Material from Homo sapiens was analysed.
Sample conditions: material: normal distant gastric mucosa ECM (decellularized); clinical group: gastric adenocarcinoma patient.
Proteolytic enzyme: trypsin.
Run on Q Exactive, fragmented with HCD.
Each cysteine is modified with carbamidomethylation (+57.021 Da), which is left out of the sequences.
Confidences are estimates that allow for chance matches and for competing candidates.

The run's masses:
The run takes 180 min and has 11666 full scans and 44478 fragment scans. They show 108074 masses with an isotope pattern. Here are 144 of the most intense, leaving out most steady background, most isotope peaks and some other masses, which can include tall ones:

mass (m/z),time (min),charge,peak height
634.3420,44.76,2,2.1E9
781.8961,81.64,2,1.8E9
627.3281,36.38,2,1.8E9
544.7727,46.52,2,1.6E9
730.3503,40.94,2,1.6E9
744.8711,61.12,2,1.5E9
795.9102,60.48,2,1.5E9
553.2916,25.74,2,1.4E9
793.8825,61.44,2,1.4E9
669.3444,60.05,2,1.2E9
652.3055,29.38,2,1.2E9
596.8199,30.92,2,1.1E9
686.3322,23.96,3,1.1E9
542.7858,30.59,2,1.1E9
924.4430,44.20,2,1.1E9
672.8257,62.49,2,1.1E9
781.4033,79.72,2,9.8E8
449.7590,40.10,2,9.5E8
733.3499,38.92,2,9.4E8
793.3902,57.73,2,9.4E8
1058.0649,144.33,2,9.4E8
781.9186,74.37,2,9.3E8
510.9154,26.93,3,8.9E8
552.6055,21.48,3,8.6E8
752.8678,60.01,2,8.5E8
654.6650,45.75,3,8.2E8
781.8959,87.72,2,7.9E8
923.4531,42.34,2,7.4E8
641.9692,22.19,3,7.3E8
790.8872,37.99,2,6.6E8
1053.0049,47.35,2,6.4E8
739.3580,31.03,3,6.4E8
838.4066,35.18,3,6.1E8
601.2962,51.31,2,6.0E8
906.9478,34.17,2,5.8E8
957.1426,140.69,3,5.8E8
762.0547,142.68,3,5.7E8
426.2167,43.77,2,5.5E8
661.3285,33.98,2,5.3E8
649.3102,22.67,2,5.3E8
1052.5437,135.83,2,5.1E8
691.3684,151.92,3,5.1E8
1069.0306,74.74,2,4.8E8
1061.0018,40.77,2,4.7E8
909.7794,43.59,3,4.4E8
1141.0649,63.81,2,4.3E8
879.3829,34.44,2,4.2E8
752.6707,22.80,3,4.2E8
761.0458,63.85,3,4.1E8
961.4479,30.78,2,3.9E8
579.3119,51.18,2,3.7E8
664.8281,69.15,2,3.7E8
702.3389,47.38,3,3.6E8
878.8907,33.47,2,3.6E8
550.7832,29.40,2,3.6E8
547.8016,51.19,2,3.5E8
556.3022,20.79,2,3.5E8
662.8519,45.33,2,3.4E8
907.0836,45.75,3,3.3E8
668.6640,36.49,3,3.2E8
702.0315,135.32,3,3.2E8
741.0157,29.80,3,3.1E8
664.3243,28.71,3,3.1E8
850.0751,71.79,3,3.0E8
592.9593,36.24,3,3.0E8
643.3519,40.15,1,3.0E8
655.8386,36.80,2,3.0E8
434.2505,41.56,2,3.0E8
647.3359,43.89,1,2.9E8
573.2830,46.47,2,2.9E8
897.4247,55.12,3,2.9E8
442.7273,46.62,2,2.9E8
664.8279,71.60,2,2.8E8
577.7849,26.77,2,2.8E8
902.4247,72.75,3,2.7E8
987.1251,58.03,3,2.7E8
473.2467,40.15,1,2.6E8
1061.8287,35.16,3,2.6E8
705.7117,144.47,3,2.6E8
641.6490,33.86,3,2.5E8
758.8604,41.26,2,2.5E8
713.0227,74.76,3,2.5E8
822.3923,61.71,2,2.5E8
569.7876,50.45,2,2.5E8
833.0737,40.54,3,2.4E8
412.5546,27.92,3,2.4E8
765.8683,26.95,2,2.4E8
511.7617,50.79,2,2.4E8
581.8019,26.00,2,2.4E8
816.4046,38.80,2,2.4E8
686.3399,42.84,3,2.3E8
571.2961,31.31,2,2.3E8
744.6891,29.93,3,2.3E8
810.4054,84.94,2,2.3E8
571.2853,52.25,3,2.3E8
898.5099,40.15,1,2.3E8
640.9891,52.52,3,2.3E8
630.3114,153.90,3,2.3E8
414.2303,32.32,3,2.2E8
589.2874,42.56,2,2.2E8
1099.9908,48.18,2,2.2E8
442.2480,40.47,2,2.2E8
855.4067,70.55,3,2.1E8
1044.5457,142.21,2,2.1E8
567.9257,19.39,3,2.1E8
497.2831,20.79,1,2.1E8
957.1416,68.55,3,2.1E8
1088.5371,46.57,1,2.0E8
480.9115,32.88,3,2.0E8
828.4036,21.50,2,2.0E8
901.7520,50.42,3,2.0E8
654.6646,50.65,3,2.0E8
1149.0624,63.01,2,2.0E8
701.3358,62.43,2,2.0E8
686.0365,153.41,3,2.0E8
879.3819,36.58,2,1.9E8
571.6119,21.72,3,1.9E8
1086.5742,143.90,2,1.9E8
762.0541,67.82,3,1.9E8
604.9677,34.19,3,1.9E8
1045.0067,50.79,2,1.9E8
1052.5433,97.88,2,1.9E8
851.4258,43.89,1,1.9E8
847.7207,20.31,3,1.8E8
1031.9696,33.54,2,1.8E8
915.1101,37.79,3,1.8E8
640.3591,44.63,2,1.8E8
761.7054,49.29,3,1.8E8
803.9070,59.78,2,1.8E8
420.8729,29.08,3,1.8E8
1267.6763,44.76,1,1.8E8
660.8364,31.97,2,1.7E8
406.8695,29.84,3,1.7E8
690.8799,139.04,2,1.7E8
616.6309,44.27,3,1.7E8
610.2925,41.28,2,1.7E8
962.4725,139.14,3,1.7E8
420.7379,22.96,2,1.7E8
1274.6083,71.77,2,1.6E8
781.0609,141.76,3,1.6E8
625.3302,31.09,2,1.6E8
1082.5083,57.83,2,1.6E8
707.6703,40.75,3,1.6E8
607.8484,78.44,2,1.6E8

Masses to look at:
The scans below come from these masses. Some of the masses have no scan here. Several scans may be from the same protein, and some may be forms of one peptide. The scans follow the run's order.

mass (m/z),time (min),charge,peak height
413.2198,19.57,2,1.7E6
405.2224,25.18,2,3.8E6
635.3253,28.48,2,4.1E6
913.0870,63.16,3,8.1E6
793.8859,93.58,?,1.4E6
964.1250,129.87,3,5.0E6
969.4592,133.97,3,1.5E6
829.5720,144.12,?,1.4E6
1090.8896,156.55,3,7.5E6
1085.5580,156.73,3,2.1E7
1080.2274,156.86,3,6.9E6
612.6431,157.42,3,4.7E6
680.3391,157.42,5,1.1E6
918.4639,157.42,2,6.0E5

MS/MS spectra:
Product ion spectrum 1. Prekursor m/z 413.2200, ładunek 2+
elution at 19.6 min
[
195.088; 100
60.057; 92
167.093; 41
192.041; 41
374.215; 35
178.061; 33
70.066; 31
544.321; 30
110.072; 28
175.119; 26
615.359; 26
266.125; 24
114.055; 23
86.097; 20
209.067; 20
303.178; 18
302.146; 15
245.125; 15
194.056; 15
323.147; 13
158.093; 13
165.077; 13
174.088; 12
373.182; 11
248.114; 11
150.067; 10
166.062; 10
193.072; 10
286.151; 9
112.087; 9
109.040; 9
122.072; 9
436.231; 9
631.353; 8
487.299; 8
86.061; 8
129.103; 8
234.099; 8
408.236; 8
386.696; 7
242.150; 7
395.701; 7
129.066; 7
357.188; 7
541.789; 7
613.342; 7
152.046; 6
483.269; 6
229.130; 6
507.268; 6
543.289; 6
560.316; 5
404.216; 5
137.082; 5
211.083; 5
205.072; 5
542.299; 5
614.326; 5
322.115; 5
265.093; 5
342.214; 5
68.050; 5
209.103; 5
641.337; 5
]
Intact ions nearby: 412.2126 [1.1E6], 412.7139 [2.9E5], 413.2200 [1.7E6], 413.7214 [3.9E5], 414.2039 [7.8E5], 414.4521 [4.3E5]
Proposed peptides: none found

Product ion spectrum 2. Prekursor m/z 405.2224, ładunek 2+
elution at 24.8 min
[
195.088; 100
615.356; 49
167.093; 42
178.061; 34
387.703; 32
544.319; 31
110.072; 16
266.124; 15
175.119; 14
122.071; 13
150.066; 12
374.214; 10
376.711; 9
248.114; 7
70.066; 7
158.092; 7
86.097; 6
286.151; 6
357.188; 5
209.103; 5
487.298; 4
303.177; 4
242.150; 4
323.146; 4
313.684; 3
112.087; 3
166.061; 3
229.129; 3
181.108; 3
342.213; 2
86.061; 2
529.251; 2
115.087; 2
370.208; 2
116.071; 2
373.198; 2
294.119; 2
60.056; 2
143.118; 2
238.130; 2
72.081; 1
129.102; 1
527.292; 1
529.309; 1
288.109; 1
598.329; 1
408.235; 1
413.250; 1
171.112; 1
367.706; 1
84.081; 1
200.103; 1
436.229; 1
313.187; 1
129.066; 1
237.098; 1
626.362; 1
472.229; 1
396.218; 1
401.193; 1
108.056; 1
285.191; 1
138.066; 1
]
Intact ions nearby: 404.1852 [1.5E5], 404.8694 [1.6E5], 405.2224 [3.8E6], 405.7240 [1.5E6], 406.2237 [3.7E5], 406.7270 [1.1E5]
Proposed peptides:
* GHAGLAGAR | confident, 99%
Protein: Collagen alpha-2(I) chain (COL1A2, P08123)
Marked peaks:
195.088,b2
615.356,y7
167.093,a2
544.319,y6
110.072,immonium H
266.124,b3
175.119,y1
374.214,y4
376.711,y8++
248.114,b3-H2O
158.092,y1-NH3
86.097,immonium L/I
286.151,y3-NH3
357.188,y4-NH3
209.103,HA internal
487.298,y5
303.177,y3
242.150,AGL internal
323.146,b4
112.087,immonium R-NH3
229.129,y2-NH3
181.108,HA-CO internal
143.118,GL-CO internal
238.130,a3
527.292,y6-NH3
598.329,y7-NH3
408.235,a5
171.112,GL internal
200.103,AGA internal
436.229,b5
313.187,AGLA internal
129.066,AG internal
396.218,parent-H2O++

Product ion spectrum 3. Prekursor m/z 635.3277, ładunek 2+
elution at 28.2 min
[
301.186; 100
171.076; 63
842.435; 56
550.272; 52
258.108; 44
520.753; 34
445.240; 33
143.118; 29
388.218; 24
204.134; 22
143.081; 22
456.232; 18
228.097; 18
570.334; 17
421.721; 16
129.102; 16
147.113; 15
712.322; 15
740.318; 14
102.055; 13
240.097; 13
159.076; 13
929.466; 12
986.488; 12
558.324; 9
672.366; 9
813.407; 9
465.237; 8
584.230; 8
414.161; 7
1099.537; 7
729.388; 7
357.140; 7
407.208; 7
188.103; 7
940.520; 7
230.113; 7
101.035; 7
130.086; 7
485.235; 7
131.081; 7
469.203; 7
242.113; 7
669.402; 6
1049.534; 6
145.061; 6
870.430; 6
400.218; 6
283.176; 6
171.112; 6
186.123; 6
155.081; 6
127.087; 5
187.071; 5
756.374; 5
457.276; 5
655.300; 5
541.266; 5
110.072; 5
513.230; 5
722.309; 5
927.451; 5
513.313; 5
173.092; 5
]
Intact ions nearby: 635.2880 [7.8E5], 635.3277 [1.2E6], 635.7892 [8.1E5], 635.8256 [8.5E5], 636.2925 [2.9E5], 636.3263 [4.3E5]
Proposed peptides:
* GLP[+15.9949]GSP[+15.9949]GNIGP[+15.9949]AGK | leaning, 75%
Protein: Collagen alpha-2(I) chain (COL1A2, P08123), if the peptide is right
Marked peaks:
842.435,y9
550.272,y12++
258.108,P[+15.9949]GS internal
445.240,y5
143.118,a2
388.218,y4
204.134,y2
456.232,y10-H2O++
421.721,y9++
129.102,y1-H2O
147.113,y1
712.322,b8
240.097,P[+15.9949]GS-H2O internal
929.466,y10
986.488,y11
558.324,y6
672.366,y7
465.237,y10++
1099.537,y12
729.388,y8
130.086,y1-NH3
485.235,y11-NH3++
242.113,GP[+15.9949]A internal
171.112,b2
186.123,y2-H2O
541.266,b6

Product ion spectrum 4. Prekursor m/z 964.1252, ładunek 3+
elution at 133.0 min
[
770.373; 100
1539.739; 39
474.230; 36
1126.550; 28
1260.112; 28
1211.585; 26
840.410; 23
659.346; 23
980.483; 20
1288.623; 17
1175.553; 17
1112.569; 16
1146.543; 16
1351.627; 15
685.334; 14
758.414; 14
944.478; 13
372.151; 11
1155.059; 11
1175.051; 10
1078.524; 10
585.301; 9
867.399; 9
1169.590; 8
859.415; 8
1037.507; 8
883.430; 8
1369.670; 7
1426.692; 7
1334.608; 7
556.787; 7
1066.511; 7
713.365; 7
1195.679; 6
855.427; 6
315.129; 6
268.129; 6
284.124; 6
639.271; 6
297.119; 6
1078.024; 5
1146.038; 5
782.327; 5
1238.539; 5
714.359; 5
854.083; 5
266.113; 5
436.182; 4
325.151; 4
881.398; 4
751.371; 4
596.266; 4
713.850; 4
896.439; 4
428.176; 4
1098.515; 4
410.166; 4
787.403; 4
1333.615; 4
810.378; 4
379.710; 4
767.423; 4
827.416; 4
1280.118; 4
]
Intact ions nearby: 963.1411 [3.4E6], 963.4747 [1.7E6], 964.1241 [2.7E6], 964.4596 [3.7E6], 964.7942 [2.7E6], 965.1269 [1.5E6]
Proposed peptides:
* GEQGPP[+15.9949]GPP[+15.9949]GFQGLP[+15.9949]GP[+15.9949]SGPAGEVGKP[+15.9949]GER | leaning, 75%
Protein: Collagen alpha-2(I) chain (COL1A2, P08123), if the peptide is right
Marked peaks:
770.373,y16++
1539.739,y16
474.230,y4
1126.550,y23++
1260.112,y26++
1211.585,y25++
659.346,y6
1288.623,y27++
1112.569,y11
1146.543,y24-NH3++
1351.627,b14
685.334,y14++
758.414,y7
944.478,y9
372.151,b4
1155.059,y24++
1078.524,y22++ iso1
585.301,y12++
1169.590,y12
859.415,y27+++
1369.670,y14
1426.692,y15
1334.608,b14-NH3
556.787,y11++
855.427,y18++
315.129,b3
268.129,GPP[+15.9949] internal
284.124,P[+15.9949]GP[+15.9949] internal
639.271,b7
297.119,b3-H2O
1078.024,y22++
1238.539,b13
325.151,GPP[+15.9949]G internal
713.850,y15++
428.176,P[+15.9949]GP[+15.9949]SG internal
1333.615,b14-H2O
379.710,y7++
1280.118,y27-NH3++

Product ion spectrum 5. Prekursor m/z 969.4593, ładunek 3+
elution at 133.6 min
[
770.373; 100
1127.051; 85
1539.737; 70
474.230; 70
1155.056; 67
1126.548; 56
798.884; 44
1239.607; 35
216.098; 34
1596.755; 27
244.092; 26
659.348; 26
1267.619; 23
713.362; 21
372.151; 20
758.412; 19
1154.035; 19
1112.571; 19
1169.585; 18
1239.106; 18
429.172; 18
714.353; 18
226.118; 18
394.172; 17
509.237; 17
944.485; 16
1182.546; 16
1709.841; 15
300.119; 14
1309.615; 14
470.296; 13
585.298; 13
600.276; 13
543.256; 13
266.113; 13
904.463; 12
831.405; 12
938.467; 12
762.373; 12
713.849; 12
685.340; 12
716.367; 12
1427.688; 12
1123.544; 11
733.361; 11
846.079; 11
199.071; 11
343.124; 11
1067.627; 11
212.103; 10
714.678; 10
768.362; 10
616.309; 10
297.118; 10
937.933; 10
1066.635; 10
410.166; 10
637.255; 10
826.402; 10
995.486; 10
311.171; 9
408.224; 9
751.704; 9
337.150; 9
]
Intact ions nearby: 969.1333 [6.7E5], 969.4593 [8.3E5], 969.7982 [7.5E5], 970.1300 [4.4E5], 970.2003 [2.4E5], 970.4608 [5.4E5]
Proposed peptides:
* GEQGP[+15.9949]P[+15.9949]GPP[+15.9949]GFQGLP[+15.9949]GP[+15.9949]SGPAGEVGKP[+15.9949]GER | doubtful, 35%
Protein: Collagen alpha-2(I) chain (COL1A2, P08123), if the peptide is right
Marked peaks:
770.373,y16++
1127.051,y23++ iso1
1539.737,y16
474.230,y4
1155.056,y24++
1126.548,y23++
1239.607,y13-NH3
659.348,y6
372.151,b4
758.412,y7
1112.571,y11
1169.585,y12
714.353,y15++ iso1
226.118,GPA internal
944.485,y9
1709.841,y18
300.119,P[+15.9949]GE internal
585.298,y12++
600.276,PP[+15.9949]GFQG internal
543.256,PP[+15.9949]GFQ internal
713.849,y15++
685.340,y14++
616.309,P[+15.9949]GFQGL internal
297.118,b3-H2O
637.255,b7-H2O

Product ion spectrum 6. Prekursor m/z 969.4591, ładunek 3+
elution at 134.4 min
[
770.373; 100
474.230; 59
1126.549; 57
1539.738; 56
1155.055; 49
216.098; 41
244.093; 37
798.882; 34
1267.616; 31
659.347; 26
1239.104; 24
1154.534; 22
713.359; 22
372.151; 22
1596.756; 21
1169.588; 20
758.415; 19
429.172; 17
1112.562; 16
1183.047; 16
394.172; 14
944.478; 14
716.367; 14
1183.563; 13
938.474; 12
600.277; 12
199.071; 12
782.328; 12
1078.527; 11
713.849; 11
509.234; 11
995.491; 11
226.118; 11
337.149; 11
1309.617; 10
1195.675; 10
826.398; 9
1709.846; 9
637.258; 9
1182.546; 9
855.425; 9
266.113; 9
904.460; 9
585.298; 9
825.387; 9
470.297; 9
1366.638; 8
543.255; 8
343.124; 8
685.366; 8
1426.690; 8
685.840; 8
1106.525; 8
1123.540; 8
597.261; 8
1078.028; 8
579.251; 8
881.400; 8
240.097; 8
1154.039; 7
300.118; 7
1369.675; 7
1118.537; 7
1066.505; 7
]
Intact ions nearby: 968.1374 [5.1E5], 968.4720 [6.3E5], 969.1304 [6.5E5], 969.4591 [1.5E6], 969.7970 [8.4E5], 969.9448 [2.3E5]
Proposed peptides:
* GEQGP[+15.9949]P[+15.9949]GPP[+15.9949]GFQGLP[+15.9949]GP[+15.9949]SGPAGEVGKP[+15.9949]GER | leaning, 75%
Protein: Collagen alpha-2(I) chain (COL1A2, P08123), if the peptide is right
Marked peaks:
770.373,y16++
474.230,y4
1126.549,y23++
1539.738,y16
1155.055,y24++
659.347,y6
372.151,b4
1169.588,y12
758.415,y7
1112.562,y11
944.478,y9
600.277,PP[+15.9949]GFQG internal
1078.527,y22++ iso1
713.849,y15++
226.118,GPA internal
1709.846,y18
637.258,b7-H2O
855.425,y18++
585.298,y12++
543.255,PP[+15.9949]GFQ internal
1426.690,y15
1078.028,y22++
300.118,P[+15.9949]GE internal
1369.675,y14

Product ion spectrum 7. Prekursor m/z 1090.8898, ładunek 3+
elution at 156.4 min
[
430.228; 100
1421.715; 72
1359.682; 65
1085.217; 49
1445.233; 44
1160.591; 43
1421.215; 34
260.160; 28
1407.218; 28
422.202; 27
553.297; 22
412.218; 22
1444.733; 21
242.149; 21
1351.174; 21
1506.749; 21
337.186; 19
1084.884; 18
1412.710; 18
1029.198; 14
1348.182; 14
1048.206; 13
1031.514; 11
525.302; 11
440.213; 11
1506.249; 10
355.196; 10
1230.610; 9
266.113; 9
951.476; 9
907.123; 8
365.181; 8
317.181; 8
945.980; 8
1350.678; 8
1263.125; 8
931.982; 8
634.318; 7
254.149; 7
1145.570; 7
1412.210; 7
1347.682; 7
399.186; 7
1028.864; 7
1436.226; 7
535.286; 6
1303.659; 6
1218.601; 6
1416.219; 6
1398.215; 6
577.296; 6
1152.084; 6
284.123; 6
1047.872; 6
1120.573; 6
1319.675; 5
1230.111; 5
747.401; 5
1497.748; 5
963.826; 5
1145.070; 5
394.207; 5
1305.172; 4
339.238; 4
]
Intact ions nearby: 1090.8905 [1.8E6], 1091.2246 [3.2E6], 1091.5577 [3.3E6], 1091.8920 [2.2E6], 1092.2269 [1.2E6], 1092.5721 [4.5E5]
Proposed peptides:
* EGPVGLP[+15.9949]GIDGRP[+15.9949]GPIGPAGARGEP[+15.9949]GNIGFP[+15.9949]GP[+15.9949]K | doubtful, 30%
Protein: Collagen alpha-2(I) chain (COL1A2, P08123), if the peptide is right
Marked peaks:
430.228,y4
1421.715,b30++ iso1
1359.682,y28++
1085.217,parent-NH3+++
1160.591,y24++
1421.215,b30++
260.160,y2
1407.218,y29-H2O++
422.202,b5-H2O
553.297,b6
412.218,y4-H2O
242.149,y2-H2O
1351.174,y28-NH3++
1506.749,b32++ iso1
1084.884,parent-H2O+++
1412.710,b30-NH3++
1029.198,y32+++ iso1
1348.182,b29++ iso1
1048.206,y33+++ iso1
1031.514,y10
525.302,a6
440.213,b5
1506.249,b32++
266.113,b3-H2O
951.476,b10
365.181,b4-H2O
317.181,y3
1350.678,y28-H2O++
634.318,y6
254.149,GPV internal
1412.210,b30-H2O++
1347.682,b29++
399.186,P[+15.9949]GID internal
1028.864,y32+++
1436.226,y30-NH3++
535.286,b6-H2O
1416.219,y29++
577.296,y5
1152.084,y24-NH3++
284.123,b3
1047.872,y33+++
1120.573,b24++
747.401,y7
1497.748,b32-NH3++

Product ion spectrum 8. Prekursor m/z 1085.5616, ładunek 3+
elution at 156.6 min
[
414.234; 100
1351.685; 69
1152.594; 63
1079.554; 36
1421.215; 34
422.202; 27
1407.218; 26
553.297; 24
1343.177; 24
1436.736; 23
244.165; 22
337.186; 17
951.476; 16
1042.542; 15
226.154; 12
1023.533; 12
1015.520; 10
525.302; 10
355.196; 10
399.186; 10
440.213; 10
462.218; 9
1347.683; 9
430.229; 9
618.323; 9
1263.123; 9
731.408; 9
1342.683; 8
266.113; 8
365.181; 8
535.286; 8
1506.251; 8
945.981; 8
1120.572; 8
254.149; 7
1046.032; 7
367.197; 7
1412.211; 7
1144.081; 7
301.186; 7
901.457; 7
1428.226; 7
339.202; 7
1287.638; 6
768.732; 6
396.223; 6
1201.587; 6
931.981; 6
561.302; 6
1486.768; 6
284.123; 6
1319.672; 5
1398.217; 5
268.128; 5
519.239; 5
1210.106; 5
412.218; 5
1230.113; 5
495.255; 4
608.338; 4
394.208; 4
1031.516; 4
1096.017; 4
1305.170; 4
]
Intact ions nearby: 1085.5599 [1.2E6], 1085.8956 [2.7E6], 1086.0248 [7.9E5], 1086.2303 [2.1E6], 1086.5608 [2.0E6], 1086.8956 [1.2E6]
Proposed peptides:
* EGPVGLP[+15.9949]GIDGRP[+15.9949]GPIGPAGARGEP[+15.9949]GNIGFP[+15.9949]GPK | doubtful, 35%
Protein: Collagen alpha-2(I) chain (COL1A2, P08123), if the peptide is right
Marked peaks:
414.234,y4
1351.685,y28++
1152.594,y24++
1079.554,parent-H2O+++
1421.215,b30++
422.202,b5-H2O
553.297,b6
1343.177,y28-NH3++
1436.736,y30++
244.165,y2
951.476,b10
1042.542,y33+++
226.154,y2-H2O
1023.533,y32+++
1015.520,y10
525.302,a6
399.186,P[+15.9949]GID internal
440.213,b5
1347.683,b29++
618.323,y6
731.408,y7
1342.683,y28-H2O++
266.113,b3-H2O
365.181,b4-H2O
535.286,b6-H2O
1506.251,b32++
1120.572,b24++
254.149,GPV internal
1046.032,y22++
1412.211,b30-H2O++
1144.081,y24-NH3++
301.186,y3
1428.226,y30-NH3++
339.202,IGPA internal
396.223,y4-H2O
1201.587,y12
561.302,y5
284.123,b3
268.128,P[+15.9949]GP internal
1210.106,y25++
412.218,a5

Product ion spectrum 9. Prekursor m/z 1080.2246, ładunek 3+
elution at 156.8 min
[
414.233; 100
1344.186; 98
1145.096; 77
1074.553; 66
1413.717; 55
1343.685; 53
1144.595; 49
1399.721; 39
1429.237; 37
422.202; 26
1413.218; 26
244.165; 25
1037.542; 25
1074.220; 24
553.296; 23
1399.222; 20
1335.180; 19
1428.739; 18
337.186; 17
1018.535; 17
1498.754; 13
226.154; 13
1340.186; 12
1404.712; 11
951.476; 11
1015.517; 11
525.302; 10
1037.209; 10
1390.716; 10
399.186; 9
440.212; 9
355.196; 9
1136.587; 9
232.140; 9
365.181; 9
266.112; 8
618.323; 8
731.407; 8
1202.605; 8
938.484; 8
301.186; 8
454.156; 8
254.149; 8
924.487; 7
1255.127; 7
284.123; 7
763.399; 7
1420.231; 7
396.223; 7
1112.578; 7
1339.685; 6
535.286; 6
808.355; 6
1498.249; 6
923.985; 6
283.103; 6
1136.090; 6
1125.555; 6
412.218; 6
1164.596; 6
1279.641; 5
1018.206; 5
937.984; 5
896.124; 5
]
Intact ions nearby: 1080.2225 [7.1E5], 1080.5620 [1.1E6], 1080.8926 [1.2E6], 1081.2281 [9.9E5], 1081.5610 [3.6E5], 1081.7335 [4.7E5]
Proposed peptides:
* EGPVGLP[+15.9949]GIDGRPGPIGPAGARGEP[+15.9949]GNIGFP[+15.9949]GPK | doubtful, 30%
* EGPVGLP[+15.9949]GIDGRP[+15.9949]GPIGPAGARGEPGNIGFP[+15.9949]GPK | doubtful, 5%
Too few site-determining ions to place the modification firmly.
Protein: Collagen alpha-2(I) chain (COL1A2, P08123), if the peptide is right
Marked peaks (best match):
414.233,y4
1344.186,y28++ iso1
1145.096,y24++ iso1
1074.553,parent-NH3+++
1413.717,b30++ iso1
1343.685,y28++
1144.595,y24++
422.202,b5-H2O
1413.218,b30++
244.165,y2
1037.542,y33+++ iso1
1074.220,parent-H2O+++
553.296,b6
1335.180,y28-NH3++
1018.535,y32+++ iso1
1498.754,b32++ iso1
226.154,y2-H2O
1340.186,b29++ iso1
1404.712,b30-NH3++
951.476,b10
1015.517,y10
525.302,a6
1037.209,y33+++
399.186,P[+15.9949]GID internal
440.212,b5
1136.587,y24-NH3++ iso1
365.181,b4-H2O
266.112,b3-H2O
618.323,y6
731.407,y7
301.186,y3
254.149,GPV internal
284.123,b3
1420.231,y30-NH3++
396.223,y4-H2O
1112.578,b24++
1339.685,b29++
535.286,b6-H2O
1498.249,b32++
1136.090,y24-NH3++
412.218,a5
1164.596,b12
1018.206,y32+++

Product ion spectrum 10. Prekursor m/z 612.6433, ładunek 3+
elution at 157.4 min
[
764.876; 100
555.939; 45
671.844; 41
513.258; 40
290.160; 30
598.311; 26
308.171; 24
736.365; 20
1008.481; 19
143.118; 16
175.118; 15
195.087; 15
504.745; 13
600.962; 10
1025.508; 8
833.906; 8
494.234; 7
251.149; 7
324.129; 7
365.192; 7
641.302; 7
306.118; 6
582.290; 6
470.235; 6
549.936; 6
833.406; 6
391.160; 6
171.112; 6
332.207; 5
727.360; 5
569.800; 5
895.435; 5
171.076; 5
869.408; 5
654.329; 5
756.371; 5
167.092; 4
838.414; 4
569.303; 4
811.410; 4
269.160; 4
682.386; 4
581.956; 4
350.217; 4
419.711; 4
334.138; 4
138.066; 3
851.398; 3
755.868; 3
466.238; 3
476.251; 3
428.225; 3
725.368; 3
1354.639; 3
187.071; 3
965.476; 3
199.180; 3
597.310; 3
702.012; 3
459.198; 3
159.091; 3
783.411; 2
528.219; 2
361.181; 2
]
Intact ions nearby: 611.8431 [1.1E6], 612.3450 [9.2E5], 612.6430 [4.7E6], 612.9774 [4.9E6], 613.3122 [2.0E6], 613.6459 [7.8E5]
Proposed peptides:
* GLHGEFGLP[+15.9949]GP[+15.9949]AGPRGER | leaning, 75%
Protein: Collagen alpha-2(I) chain (COL1A2, P08123), if the peptide is right
Marked peaks:
764.876,y15++
555.939,y16+++
671.844,y13++
513.258,y10++
290.160,b3-H2O
598.311,y12++
308.171,b3
736.365,y14++
1008.481,y10-NH3
143.118,a2
175.118,y1
195.087,HG internal
504.745,y10-NH3++
1025.508,y10
833.906,y16++ iso1
494.234,b5
251.149,LH internal
324.129,HGE internal
365.192,b4
641.302,b6
306.118,HGE-H2O internal
833.406,y16++
391.160,GEFG internal
171.112,b2
727.360,y14-H2O++
569.800,y11++
895.435,y9-NH3
171.076,P[+15.9949]G internal
654.329,y6-NH3
756.371,y15-H2O++ iso1
167.092,HG-CO internal
838.414,y8-NH3
811.410,b8
419.711,y8-NH3++
334.138,GEF internal
755.868,y15-H2O++
466.238,a5
428.225,y8++
725.368,y7-NH3
187.071,GE internal
597.310,y5-NH3
783.411,a8
361.181,y3

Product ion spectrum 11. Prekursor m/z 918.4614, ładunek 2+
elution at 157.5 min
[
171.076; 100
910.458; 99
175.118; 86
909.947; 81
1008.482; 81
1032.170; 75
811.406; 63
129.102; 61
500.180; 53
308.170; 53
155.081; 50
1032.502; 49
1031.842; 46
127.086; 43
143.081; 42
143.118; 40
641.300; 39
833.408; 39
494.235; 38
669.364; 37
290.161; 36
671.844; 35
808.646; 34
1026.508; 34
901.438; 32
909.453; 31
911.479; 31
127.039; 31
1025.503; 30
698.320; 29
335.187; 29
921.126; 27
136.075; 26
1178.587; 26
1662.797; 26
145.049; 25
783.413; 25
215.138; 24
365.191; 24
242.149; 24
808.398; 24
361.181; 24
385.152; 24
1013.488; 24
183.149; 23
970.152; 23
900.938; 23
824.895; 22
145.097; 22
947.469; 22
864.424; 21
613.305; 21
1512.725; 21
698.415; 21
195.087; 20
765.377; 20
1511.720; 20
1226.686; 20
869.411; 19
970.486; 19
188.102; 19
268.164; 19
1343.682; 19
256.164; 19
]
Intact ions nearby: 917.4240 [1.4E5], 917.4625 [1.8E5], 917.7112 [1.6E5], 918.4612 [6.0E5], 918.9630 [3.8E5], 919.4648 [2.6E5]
Proposed peptides:
* GLHGEFGLP[+15.9949]GPAGP[+15.9949]RGER | tentative, 60%
* GLHGEFGLPGP[+15.9949]AGP[+15.9949]RGER | doubtful, 5%
* GLHGEFGLP[+15.9949]GP[+15.9949]AGPRGER | doubtful, 5%
Too few site-determining ions to place the modification firmly.
Protein: Collagen alpha-2(I) chain (COL1A2, P08123), if the peptide is right
Marked peaks (best match):
175.118,y1
909.947,parent-NH3++
1008.482,y10-NH3
811.406,b8
308.170,b3
143.118,a2
641.300,b6
833.408,y16++
494.235,b5
290.161,b3-H2O
671.844,y13++
1026.508,y10 iso1
909.453,parent-H2O++
1025.503,y10
698.320,b7
1178.587,y12-NH3
783.413,a8
365.191,b4
361.181,y3
824.895,y16-NH3++
613.305,y5-NH3
1512.725,y15-NH3 iso1
1511.720,y15-NH3

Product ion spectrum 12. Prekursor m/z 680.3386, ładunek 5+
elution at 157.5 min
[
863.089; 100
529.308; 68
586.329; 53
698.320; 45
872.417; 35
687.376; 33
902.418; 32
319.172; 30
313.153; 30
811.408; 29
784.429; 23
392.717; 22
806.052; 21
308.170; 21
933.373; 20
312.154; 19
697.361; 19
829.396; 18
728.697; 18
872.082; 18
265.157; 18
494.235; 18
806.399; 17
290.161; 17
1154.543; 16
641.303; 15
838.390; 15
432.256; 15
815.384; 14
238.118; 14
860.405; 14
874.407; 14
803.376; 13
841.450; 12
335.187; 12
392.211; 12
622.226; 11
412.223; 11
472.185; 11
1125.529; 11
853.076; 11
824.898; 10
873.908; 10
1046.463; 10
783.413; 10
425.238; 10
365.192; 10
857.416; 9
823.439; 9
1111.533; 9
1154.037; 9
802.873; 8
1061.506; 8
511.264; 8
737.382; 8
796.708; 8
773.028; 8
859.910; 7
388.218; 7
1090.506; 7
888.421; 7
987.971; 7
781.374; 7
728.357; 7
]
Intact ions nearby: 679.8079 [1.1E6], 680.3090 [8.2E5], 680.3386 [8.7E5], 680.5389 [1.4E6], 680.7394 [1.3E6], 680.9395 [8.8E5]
Proposed peptides:
* GLHGEFGLP[+15.9949]GPAGP[+15.9949]RGERGPP[+15.9949]GESGAAGPTGPIGSR | doubtful, 10%
* GLHGEFGLP[+15.9949]GPAGPRGERGP[+15.9949]P[+15.9949]GESGAAGPTGPIGSR | doubtful, 10%
* GLHGEFGLP[+15.9949]GP[+15.9949]AGPRGERGPP[+15.9949]GESGAAGPTGPIGSR | doubtful, 10%
Too few site-determining ions to place the modification firmly.
Protein: Collagen alpha-2(I) chain (COL1A2, P08123), if the peptide is right
Marked peaks (best match):
863.089,y28+++
529.308,y5
586.329,y6
698.320,b7
872.417,b28+++ iso1
687.376,y7
319.172,y3
811.408,b8
784.429,y8
392.717,y8++
308.170,b3
829.396,b26+++
872.082,b28+++
265.157,y5++
494.235,b5
806.399,y26+++
290.161,b3-H2O
641.303,b6
432.256,y4
841.450,y9
335.187,y7-H2O++
412.223,y9-H2O++
853.076,b27+++
783.413,a8
365.192,b4
823.439,y9-H2O

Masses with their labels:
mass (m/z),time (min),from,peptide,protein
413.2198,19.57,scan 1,not assigned,-
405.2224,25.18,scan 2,GHAGLAGAR,COL1A2
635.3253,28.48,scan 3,GLP[+15.9949]GSP[+15.9949]GNIGP[+15.9949]AGK (uncertain),"COL1A2, if the peptide is right"
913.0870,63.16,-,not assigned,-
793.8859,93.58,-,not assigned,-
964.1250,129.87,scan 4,GEQGPP[+15.9949]GPP[+15.9949]GFQGLP[+15.9949]GP[+15.9949]SGPAGEVGKP[+15.9949]GER (uncertain),"COL1A2, if the peptide is right"
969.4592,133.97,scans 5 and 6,GEQGP[+15.9949]P[+15.9949]GPP[+15.9949]GFQGLP[+15.9949]GP[+15.9949]SGPAGEVGKP[+15.9949]GER (uncertain),"COL1A2, if the peptide is right"
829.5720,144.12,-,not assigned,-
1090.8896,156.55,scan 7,EGPVGLP[+15.9949]GIDGRP[+15.9949]GPIGPAGARGEP[+15.9949]GNIGFP[+15.9949]GP[+15.9949]K (only a guess),"COL1A2, if the peptide is right"
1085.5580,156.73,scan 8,EGPVGLP[+15.9949]GIDGRP[+15.9949]GPIGPAGARGEP[+15.9949]GNIGFP[+15.9949]GPK (only a guess),"COL1A2, if the peptide is right"
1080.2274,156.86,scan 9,EGPVGLP[+15.9949]GIDGRPGPIGPAGARGEP[+15.9949]GNIGFP[+15.9949]GPK (only a guess),"COL1A2, if the peptide is right"
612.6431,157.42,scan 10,GLHGEFGLP[+15.9949]GP[+15.9949]AGPRGER (uncertain),"COL1A2, if the peptide is right"
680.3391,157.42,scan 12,GLHGEFGLP[+15.9949]GPAGP[+15.9949]RGERGPP[+15.9949]GESGAAGPTGPIGSR (only a guess),"COL1A2, if the peptide is right"
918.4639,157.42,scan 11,GLHGEFGLP[+15.9949]GPAGP[+15.9949]RGER (uncertain),"COL1A2, if the peptide is right"